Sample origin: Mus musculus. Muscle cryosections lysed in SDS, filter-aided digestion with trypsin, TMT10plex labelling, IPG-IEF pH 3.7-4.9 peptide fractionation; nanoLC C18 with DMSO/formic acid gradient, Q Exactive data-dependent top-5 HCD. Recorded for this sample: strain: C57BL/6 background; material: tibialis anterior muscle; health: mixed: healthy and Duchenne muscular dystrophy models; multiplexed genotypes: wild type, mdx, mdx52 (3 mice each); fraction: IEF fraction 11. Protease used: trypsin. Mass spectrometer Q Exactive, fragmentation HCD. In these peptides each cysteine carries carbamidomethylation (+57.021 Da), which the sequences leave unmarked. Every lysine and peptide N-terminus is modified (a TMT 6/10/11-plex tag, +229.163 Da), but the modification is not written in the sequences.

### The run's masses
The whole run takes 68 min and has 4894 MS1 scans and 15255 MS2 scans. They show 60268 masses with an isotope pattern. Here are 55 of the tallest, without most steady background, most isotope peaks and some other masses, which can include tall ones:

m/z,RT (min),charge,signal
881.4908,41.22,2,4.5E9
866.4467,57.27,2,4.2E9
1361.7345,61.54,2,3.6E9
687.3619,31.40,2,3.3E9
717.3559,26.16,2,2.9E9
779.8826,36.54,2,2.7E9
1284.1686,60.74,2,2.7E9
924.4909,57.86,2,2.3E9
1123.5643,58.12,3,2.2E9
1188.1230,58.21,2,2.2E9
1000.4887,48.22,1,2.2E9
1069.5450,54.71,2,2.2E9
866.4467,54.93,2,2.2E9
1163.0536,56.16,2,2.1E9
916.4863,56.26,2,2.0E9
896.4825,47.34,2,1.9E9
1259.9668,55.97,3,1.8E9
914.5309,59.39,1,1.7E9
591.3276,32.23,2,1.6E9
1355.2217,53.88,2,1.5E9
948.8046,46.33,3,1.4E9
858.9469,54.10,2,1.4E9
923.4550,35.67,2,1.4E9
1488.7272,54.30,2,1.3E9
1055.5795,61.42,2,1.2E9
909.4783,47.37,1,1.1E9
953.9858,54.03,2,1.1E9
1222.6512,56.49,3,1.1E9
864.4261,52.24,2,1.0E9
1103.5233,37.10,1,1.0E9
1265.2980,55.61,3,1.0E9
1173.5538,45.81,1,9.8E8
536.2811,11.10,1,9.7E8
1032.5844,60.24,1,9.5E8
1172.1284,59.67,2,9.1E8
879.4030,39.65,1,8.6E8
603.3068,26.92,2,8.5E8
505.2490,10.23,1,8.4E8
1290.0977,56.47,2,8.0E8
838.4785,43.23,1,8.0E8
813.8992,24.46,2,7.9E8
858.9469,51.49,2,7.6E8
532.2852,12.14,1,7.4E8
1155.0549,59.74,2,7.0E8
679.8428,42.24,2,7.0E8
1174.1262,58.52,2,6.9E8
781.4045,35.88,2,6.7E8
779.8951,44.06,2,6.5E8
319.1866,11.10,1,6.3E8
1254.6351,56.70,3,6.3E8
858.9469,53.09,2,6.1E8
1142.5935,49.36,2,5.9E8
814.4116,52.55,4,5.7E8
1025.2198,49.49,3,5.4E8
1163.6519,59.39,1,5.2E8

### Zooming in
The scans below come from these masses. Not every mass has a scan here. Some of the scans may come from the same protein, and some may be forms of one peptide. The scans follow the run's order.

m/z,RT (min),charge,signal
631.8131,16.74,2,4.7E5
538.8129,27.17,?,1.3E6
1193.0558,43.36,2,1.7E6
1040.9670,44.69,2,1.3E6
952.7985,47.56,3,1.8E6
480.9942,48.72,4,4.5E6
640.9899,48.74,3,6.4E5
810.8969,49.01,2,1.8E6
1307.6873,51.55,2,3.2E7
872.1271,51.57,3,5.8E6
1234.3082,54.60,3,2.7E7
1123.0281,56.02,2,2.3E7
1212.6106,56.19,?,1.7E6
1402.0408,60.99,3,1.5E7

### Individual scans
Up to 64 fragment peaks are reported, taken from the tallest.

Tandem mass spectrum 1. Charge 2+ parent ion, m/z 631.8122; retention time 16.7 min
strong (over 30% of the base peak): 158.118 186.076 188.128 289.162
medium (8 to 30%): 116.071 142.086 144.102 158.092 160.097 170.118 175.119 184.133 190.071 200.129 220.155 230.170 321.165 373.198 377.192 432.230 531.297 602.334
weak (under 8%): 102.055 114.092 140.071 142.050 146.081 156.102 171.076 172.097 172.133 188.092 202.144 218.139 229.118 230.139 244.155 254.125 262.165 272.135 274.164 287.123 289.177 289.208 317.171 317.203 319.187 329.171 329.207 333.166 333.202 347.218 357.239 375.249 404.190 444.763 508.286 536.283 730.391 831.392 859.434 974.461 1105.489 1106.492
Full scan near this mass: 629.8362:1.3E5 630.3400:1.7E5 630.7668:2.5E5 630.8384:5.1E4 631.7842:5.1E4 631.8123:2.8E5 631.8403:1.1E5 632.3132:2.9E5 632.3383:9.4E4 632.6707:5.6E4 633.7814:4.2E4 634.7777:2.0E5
Best candidate: SDVAQEDGGR
Certainty: near certain, 99%
Competing matches: none in contention
Fragment assignments: 175.119 -> y1 +R, 289.162 -> y3 +GG, 404.190 -> y4 +D, 831.392 -> y8, 317.203 -> b1 +S, 432.230 -> b2 +D, 531.297 -> b3 +V, 602.334 -> b4 +A, 730.391 -> b5 +Q, 859.434 -> b6 +E, 974.461 -> b7 +D, 158.092 -> y1-NH3, 272.135 -> y3-NH3, 289.208 -> a1, 102.055 -> imm. E, 230.170 -> whole tag

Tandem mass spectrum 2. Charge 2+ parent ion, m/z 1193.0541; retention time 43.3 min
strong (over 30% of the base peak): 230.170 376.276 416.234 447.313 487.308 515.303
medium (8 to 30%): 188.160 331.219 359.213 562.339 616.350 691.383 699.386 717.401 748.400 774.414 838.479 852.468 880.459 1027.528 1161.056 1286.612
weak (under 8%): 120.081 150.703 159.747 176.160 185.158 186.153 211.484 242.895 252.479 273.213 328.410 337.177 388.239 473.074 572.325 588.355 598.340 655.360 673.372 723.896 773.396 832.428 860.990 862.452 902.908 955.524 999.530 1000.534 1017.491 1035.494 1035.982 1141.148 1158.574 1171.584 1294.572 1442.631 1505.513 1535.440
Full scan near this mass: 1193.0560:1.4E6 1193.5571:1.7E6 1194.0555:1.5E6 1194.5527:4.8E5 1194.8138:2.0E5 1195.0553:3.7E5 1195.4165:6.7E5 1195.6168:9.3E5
Best candidate: EGVTTYFSGDCTM[Oxidation]EDAK
Certainty: near certain, 99%
Competing matches: none in contention
Fragment assignments: 376.276 -> y1 +K, 447.313 -> y2 +A, 562.339 -> y3 +D, 691.383 -> y4 +E, 359.213 -> b1 +E, 416.234 -> b2 +G, 515.303 -> b3 +V, 616.350 -> b4 +T, 717.401 -> b5 +T, 880.459 -> b6 +Y, 1027.528 -> b7 +F, 1171.584 -> b9 +SG, 1286.612 -> b10 +D, 673.372 -> y4-H2O, 1035.494 -> y7-CH4SO, 1294.572 -> y10-CH4SO, 598.340 -> b4-H2O, 699.386 -> b5-H2O, 862.452 -> b6-H2O, 331.219 -> a1, 388.239 -> a2, 487.308 -> a3, 588.355 -> a4, 852.468 -> a6, 999.530 -> a7, 1161.056 -> precursor-CH4SO++, 120.081 -> imm. F, 230.170 -> whole tag, 1000.534 -> a7 13C

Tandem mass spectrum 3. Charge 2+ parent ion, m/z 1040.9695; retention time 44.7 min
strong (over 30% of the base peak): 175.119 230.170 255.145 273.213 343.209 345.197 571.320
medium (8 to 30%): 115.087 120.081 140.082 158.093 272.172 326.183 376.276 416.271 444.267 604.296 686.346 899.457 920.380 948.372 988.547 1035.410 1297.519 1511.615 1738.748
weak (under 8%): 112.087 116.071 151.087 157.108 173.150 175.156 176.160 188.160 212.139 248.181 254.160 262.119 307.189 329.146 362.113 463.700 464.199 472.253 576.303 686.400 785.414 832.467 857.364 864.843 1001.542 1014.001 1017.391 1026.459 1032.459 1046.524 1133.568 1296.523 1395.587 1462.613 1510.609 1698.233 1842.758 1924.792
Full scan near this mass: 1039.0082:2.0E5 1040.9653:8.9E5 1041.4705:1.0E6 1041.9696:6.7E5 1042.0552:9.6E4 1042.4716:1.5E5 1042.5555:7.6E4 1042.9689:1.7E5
Best candidate: DVCD[Dehydrated]SCSFNVDVEAPR
Certainty: likely, 75%
Competing matches: DVCDS[Dehydrated]CSFNVDVEAPR [long shot, 15%]
Positional isomers that this scan does not fully resolve.
Fragment assignments for the leading candidate: 175.119 -> y1 +R, 272.172 -> y2 +P, 343.209 -> y3 +A, 472.253 -> y4 +E, 571.320 -> y5 +V, 686.346 -> y6 +D, 785.414 -> y7 +V, 899.457 -> y8 +N, 1046.524 -> y9 +F, 1133.568 -> y10 +S, 345.197 -> b1 +D, 444.267 -> b2 +V, 604.296 -> b3 +C, 948.372 -> b6 +D[Dehydrated]SC, 1035.410 -> b7 +S, 1296.523 -> b9 +FN, 1395.587 -> b10 +V, 1510.609 -> b11 +D, 157.108 -> y1-H2O, 158.093 -> y1-NH3, 254.160 -> y2-H2O, 255.145 -> y2-NH3, 326.183 -> y3-NH3, 1017.391 -> b7-H2O, 416.271 -> a2, 576.303 -> a3, 920.380 -> a6, 1032.459 -> precursor-NH3++, 262.119 -> FN internal, 329.146 -> NVD internal, 112.087 -> imm. R-NH3, 120.081 -> imm. F, 230.170 -> whole tag

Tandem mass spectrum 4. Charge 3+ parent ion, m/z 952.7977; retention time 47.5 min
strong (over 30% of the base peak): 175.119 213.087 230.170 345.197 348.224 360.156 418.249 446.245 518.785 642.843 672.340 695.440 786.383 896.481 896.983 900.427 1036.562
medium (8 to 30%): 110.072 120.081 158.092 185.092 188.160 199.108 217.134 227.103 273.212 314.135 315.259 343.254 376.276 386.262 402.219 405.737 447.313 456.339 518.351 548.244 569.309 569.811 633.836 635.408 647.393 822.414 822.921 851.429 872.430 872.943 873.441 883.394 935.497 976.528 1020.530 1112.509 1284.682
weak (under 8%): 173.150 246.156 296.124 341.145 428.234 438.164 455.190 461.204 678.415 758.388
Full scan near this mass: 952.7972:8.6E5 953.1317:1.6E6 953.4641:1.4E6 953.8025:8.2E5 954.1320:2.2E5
Best candidate: DTPENNPDTPFDFTPEN[Deamidated]YKR
Certainty: near certain, 99%
Competing matches: none in contention
Fragment assignments: 175.119 -> y1 +R, 695.440 -> y3 +YK, 348.224 -> y3++, 405.737 -> y4++ +N[Deamidated], 1036.562 -> y6 +PE, 518.785 -> y6++, 569.309 -> y7++ +T, 1284.682 -> y8 +F, 642.843 -> y8++, 822.414 -> y11++ +PFD, 872.943 -> y12++ +T, 345.197 -> b1 +D, 446.245 -> b2 +T, 672.340 -> b4 +PE, 786.383 -> b5 +N, 900.427 -> b6 +N, 1112.509 -> b8 +PD, 158.092 -> y1-NH3, 678.415 -> y3-NH3, 633.836 -> y8-H2O++, 428.234 -> b2-H2O, 883.394 -> b6-NH3, 418.249 -> a2, 758.388 -> a5, 872.430 -> a6, 185.092 -> PD-CO internal, 199.108 -> TP internal, 213.087 -> PD internal, 227.103 -> PE internal, 296.124 -> PDT-H2O internal, 314.135 -> PDT internal, 341.145 -> PEN internal, 360.156 -> PFD internal, 455.190 -> PENN internal, 461.204 -> DTPF internal, 120.081 -> imm. F, 230.170 -> whole tag, 569.811 -> y7++ 13C, 822.921 -> y11++ 13C, 873.441 -> y12++ 13C

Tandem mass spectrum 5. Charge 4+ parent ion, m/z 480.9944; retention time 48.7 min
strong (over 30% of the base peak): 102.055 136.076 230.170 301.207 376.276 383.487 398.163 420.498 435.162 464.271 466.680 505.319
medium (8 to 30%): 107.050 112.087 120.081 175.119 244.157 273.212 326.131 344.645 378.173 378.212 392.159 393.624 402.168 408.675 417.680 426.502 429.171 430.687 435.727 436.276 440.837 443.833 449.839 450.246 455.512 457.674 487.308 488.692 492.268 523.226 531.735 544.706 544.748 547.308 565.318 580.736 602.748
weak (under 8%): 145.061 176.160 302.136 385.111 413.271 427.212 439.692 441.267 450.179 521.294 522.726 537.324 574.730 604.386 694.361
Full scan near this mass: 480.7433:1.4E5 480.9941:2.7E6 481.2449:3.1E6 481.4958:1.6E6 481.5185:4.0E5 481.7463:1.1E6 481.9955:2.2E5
Best candidate: AYTEEDLDLVEK, carrying a calcium ion in place of two protons (+37.947 Da) at an undetermined site
Certainty: very likely, 90%
Competing matches: none in contention
Fragment assignments: 376.276 -> y1 +K, 505.319 -> y2 +E, 604.386 -> y3 +V, 435.727 -> y5++ +D[Cation:Ca]L, 492.268 -> y6++ +L, 301.207 -> b1 +A, 464.271 -> b2 +Y, 565.318 -> b3 +T, 694.361 -> b4 +E, 487.308 -> y2-H2O, 244.157 -> y2-H2O++, 427.212 -> y5-NH3++, 547.308 -> b3-H2O, 273.212 -> a1, 436.276 -> a2, 537.324 -> a3, 102.055 -> imm. E, 136.076 -> imm. Y, 230.170 -> whole tag

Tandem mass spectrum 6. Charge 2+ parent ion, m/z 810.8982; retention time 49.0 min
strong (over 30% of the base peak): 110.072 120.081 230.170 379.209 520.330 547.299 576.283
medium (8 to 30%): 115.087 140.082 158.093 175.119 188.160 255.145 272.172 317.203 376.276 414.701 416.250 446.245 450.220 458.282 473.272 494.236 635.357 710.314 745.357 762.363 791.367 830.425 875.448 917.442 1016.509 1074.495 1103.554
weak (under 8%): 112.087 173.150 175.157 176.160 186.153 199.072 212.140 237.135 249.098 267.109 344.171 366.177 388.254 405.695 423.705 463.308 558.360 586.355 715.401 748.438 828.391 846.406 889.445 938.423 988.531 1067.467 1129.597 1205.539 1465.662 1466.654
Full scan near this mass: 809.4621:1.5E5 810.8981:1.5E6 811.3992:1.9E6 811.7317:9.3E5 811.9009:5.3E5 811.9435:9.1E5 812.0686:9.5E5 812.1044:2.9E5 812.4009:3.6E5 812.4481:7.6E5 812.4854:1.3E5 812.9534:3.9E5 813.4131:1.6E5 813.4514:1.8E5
Best candidate: WGLEDEDFQPR
Certainty: near certain, 99%
Competing matches: none in contention
Fragment assignments: 175.119 -> y1 +R, 272.172 -> y2 +P, 547.299 -> y4 +FQ, 791.367 -> y6 +ED, 1205.539 -> y10, 416.250 -> b1 +W, 473.272 -> b2 +G, 586.355 -> b3 +L, 715.401 -> b4 +E, 830.425 -> b5 +D, 1074.495 -> b7 +ED, 158.093 -> y1-NH3, 255.145 -> y2-NH3, 388.254 -> a1, 558.360 -> a3, 112.087 -> imm. R-NH3, 120.081 -> imm. F, 230.170 -> whole tag

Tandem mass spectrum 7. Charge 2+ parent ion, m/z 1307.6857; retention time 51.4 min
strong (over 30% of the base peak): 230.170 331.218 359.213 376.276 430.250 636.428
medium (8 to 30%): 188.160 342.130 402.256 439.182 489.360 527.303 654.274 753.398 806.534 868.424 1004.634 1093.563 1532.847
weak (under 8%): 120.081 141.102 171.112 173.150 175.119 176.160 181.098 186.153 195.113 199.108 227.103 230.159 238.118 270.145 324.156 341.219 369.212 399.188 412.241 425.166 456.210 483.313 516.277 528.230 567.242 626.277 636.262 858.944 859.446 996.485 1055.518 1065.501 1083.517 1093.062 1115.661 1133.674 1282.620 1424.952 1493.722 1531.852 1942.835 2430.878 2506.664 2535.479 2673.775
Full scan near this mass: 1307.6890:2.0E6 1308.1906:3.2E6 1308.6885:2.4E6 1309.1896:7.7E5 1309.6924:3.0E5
Best candidate: EAPPEDQSPTAEEPTGIFLK
Certainty: near certain, 99%
Competing matches: none in contention
Fragment assignments: 376.276 -> y1 +K, 489.360 -> y2 +L, 636.428 -> y3 +F, 806.534 -> y5 +GI, 1004.634 -> y7 +PT, 1133.674 -> y8 +E, 1531.852 -> y12, 1093.062 -> y18++, 359.213 -> b1 +E, 430.250 -> b2 +A, 527.303 -> b3 +P, 753.398 -> b5 +PE, 868.424 -> b6 +D, 996.485 -> b7 +Q, 1083.517 -> b8 +S, 1115.661 -> y8-H2O, 412.241 -> b2-H2O, 1065.501 -> b8-H2O, 331.218 -> a1, 402.256 -> a2, 1055.518 -> a8, 171.112 -> GI internal, 181.098 -> PT-H2O internal, 195.113 -> PP internal, 199.108 -> PT internal, 227.103 -> PE internal, 270.145 -> PTA internal, 324.156 -> PPE internal, 342.130 -> PED internal, 369.212 -> PTGI internal, 399.188 -> PTAE internal, 439.182 -> PPED internal, 528.230 -> PTAEE internal, 567.242 -> PPEDQ internal, 654.274 -> PPEDQS internal, 120.081 -> imm. F, 230.170 -> whole tag, 1532.847 -> y12 13C

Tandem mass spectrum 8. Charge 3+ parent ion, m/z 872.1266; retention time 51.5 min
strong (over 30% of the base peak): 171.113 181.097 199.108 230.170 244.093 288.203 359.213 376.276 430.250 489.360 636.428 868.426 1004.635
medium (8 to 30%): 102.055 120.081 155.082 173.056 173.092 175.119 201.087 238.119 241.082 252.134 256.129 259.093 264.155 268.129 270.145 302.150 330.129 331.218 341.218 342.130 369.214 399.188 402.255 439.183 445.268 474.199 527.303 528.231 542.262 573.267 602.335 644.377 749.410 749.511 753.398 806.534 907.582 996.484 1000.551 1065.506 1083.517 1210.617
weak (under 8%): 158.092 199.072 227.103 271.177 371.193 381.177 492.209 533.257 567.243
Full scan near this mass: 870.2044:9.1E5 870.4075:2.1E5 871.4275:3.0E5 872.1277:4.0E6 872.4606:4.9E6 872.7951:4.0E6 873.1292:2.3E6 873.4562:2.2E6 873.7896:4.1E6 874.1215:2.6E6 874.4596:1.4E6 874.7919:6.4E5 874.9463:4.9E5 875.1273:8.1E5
The same neutral mass as scan 7, in a different charge state and at about the same time. The peaks in common include scan 7's b6, b7, b8, y1, y2, y3, y5 and y7.
Best candidate: EAPPEDQSPTAEEPTGIFLK
Certainty: near certain, 99%
Competing matches: none in contention
Fragment assignments: 376.276 -> y1 +K, 489.360 -> y2 +L, 636.428 -> y3 +F, 749.511 -> y4 +I, 806.534 -> y5 +G, 907.582 -> y6 +T, 1004.635 -> y7 +P, 359.213 -> b1 +E, 430.250 -> b2 +A, 527.303 -> b3 +P, 753.398 -> b5 +PE, 868.426 -> b6 +D, 996.484 -> b7 +Q, 1083.517 -> b8 +S, 1065.506 -> b8-H2O, 331.218 -> a1, 402.255 -> a2, 155.082 -> TA-H2O internal, 171.113 -> GI internal, 173.092 -> TA internal, 181.097 -> PT-H2O internal, 199.108 -> PT internal, 201.087 -> AE internal, 227.103 -> PE internal, 238.119 -> PTG-H2O internal, 241.082 -> EE-H2O internal, 244.093 -> DQ internal, 252.134 -> PTA-H2O internal, 256.129 -> PTG internal, 259.093 -> EE internal, 270.145 -> PTA internal, 330.129 -> AEE internal, 342.130 -> PED internal, 369.214 -> PTGI internal, 399.188 -> PTAE internal, 439.183 -> PPED internal, 528.231 -> PTAEE internal, 567.243 -> PPEDQ internal, 102.055 -> imm. E, 120.081 -> imm. F, 230.170 -> whole tag

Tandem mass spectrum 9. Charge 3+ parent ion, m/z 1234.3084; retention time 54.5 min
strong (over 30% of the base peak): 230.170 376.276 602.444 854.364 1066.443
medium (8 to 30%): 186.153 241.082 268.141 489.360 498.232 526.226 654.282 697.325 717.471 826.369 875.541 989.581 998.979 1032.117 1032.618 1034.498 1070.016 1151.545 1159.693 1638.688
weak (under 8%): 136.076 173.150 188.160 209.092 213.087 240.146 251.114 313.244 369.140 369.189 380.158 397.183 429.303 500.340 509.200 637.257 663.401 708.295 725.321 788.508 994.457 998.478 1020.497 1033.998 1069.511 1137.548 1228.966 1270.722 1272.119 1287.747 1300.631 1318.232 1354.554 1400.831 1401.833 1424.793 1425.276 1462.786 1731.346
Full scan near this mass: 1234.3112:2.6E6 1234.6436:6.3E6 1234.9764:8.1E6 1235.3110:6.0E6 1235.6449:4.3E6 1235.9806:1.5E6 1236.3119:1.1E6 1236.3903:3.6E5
Best candidate: EEQAEPDGTEVADKAAYLQGLNSADLLK, carrying a potassium ion in place of a proton (+37.956 Da) at an undetermined site
Certainty: very likely, 90%
Competing matches: none in contention
Fragment assignments: 376.276 -> y1 +K, 489.360 -> y2 +L, 602.444 -> y3 +L, 717.471 -> y4 +D, 788.508 -> y5 +A, 875.541 -> y6 +S, 989.581 -> y7 +N, 1159.693 -> y9 +GL, 1287.747 -> y10 +Q, 1400.831 -> y11 +L, 1032.117 -> y15++, 1318.232 -> y21++, 654.282 -> b3 +E[Cation:K]EQ, 725.321 -> b4 +A, 854.364 -> b5 +E, 1066.443 -> b7 +PD, 1638.688 -> b13, 998.478 -> b14++ +K, 1033.998 -> b15++ +A, 1069.511 -> b16++ +A, 1270.722 -> y10-NH3, 213.087 -> PD internal, 429.303 -> KA internal, 500.340 -> KAA internal, 663.401 -> KAAY internal, 136.076 -> imm. Y, 230.170 -> whole tag, 998.979 -> b14++ 13C, 1032.618 -> y15++ 13C, 1034.498 -> b15++ 13C, 1070.016 -> b16++ 13C, 1401.833 -> y11 13C

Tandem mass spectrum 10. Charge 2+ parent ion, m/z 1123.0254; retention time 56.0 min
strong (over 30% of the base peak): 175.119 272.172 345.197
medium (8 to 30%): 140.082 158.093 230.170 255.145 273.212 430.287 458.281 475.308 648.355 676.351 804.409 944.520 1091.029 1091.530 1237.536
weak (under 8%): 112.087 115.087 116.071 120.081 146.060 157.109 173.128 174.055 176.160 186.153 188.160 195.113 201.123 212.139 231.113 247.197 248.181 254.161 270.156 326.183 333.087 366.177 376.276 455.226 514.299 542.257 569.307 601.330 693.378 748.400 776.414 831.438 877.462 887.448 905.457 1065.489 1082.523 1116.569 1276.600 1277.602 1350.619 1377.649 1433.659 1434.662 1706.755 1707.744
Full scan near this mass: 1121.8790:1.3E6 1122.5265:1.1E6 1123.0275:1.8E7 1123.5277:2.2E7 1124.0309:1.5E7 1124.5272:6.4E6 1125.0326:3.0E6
Best candidate: DLW[Dioxidation]QTCGDLM[Oxidation]FSLEPR
Certainty: very likely, 90%
Competing matches: none in contention
Fragment assignments: 175.119 -> y1 +R, 272.172 -> y2 +P, 514.299 -> y4 +LE, 601.330 -> y5 +S, 748.400 -> y6 +F, 345.197 -> b1 +D, 458.281 -> b2 +L, 676.351 -> b3 +W[Dioxidation], 804.409 -> b4 +Q, 905.457 -> b5 +T, 1065.489 -> b6 +C, 1237.536 -> b8 +GD, 1350.619 -> b9 +L, 157.109 -> y1-H2O, 158.093 -> y1-NH3, 254.161 -> y2-H2O, 255.145 -> y2-NH3, 831.438 -> y7-CH4SO, 944.520 -> y8-CH4SO, 1116.569 -> y10-CH4SO, 1276.600 -> y11-CH4SO, 1377.649 -> y12-CH4SO, 887.448 -> b5-H2O, 1433.659 -> b10-CH4SO, 430.287 -> a2, 648.355 -> a3, 776.414 -> a4, 877.462 -> a5, 1091.029 -> precursor-CH4SO++, 173.128 -> SL-CO internal, 201.123 -> SL internal, 333.087 -> CGD internal, 112.087 -> imm. R-NH3, 120.081 -> imm. F, 230.170 -> whole tag, 1091.530 -> precursor-CH4SO++ 13C, 1277.602 -> y11-CH4SO 13C, 1434.662 -> b10-CH4SO 13C

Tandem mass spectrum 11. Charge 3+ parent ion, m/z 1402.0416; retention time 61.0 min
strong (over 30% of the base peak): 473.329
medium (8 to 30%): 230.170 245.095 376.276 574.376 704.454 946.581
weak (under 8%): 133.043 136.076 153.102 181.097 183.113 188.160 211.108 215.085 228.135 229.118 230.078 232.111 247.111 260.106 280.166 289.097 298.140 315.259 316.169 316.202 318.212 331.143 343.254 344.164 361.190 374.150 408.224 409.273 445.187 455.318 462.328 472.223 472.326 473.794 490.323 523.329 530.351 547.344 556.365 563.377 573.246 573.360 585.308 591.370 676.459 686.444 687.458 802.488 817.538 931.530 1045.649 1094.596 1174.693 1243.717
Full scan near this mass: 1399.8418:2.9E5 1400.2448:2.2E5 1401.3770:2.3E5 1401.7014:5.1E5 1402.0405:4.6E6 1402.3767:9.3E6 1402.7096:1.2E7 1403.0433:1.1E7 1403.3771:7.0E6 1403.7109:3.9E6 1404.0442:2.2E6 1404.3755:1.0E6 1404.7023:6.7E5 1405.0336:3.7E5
Best candidate: LFTLIEVECLGACVNAPM[Oxidation]VQINDNYYEDLTPK
Certainty: very likely, 90%
Competing matches: none in contention
Fragment assignments: 376.276 -> y1 +K, 473.329 -> y2 +P, 574.376 -> y3 +T, 687.458 -> y4 +L, 802.488 -> y5 +D, 931.530 -> y6 +E, 1094.596 -> y7 +Y, 343.254 -> b1 +L, 490.323 -> b2 +F, 591.370 -> b3 +T, 704.454 -> b4 +L, 817.538 -> b5 +I, 946.581 -> b6 +E, 1045.649 -> b7 +V, 1174.693 -> b8 +E, 455.318 -> y2-H2O, 556.365 -> y3-H2O, 573.360 -> b3-H2O, 686.444 -> b4-H2O, 315.259 -> a1, 462.328 -> a2, 563.377 -> a3, 676.459 -> a4, 211.108 -> EV-H2O internal, 228.135 -> VQ internal, 229.118 -> EV internal, 230.078 -> ND internal, 232.111 -> CV-CO internal, 245.095 -> PM[Oxidation] internal, 247.111 -> M[Oxidation]V internal, 260.106 -> CV internal, 289.097 -> GAC internal, 331.143 -> CLG internal, 344.164 -> PM[Oxidation]V internal, 374.150 -> CVN internal, 445.187 -> ACVN internal, 472.223 -> PM[Oxidation]VQ internal, 585.308 -> PM[Oxidation]VQI internal, 133.043 -> imm. C(cam), 136.076 -> imm. Y, 230.170 -> whole tag

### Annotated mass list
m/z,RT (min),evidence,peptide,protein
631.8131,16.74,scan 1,SDVAQEDGGR,Mybpc2
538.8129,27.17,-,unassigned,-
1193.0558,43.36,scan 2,EGVTTYFSGDCTM[Oxidation]EDAK,Dpp3
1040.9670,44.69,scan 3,DVCD[Dehydrated]SCSFNVDVEAPR (site uncertain),Mybpc2
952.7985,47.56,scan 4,DTPENNPDTPFDFTPEN[Deamidated]YKR,Ndufv2
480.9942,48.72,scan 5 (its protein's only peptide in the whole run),AYTEEDLDLVEK + a calcium ion in place of two protons (+37.947 Da) (site open),Mthfd1 (rests on one peptide)
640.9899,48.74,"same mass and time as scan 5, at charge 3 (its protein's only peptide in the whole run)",AYTEEDLDLVEK with a calcium ion in place of two protons (+37.947 Da); the site is not settled,Mthfd1 (rests on one peptide)
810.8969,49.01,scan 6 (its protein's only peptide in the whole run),WGLEDEDFQPR,P3h4 (rests on one peptide)
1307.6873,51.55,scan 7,EAPPEDQSPTAEEPTGIFLK,Mybpc2
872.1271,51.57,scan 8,EAPPEDQSPTAEEPTGIFLK,Mybpc2
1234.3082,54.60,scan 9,"EEQAEPDGTEVADKAAYLQGLNSADLLK and a potassium ion in place of a proton (+37.956 Da), position not fixed by the fragments",Myh2
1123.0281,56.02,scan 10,DLW[Dioxidation]QTCGDLM[Oxidation]FSLEPR,Dpp3
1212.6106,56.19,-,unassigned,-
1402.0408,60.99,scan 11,LFTLIEVECLGACVNAPM[Oxidation]VQINDNYYEDLTPK,Ndufv2

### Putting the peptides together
- Scans 1, 3, 7 and 8: 3 peptides of Myosin-binding protein C, fast-type (Mybpc2, Q5XKE0). These scans cover residues 33-52, 138-153 and 404-413 of its 1136 residues.
- Scans 2 and 10: 2 peptides of Dipeptidyl peptidase 3 (Dpp3, Q99KK7). These scans cover residues 142-157 and 166-182 of its 738 residues.
- Scans 4 and 11: 2 peptides of NADH dehydrogenase [ubiquinone] flavoprotein 2, mitochondrial (Ndufv2, Q9D6J6). These scans cover residues 42-61 and 167-198 of its 248 residues.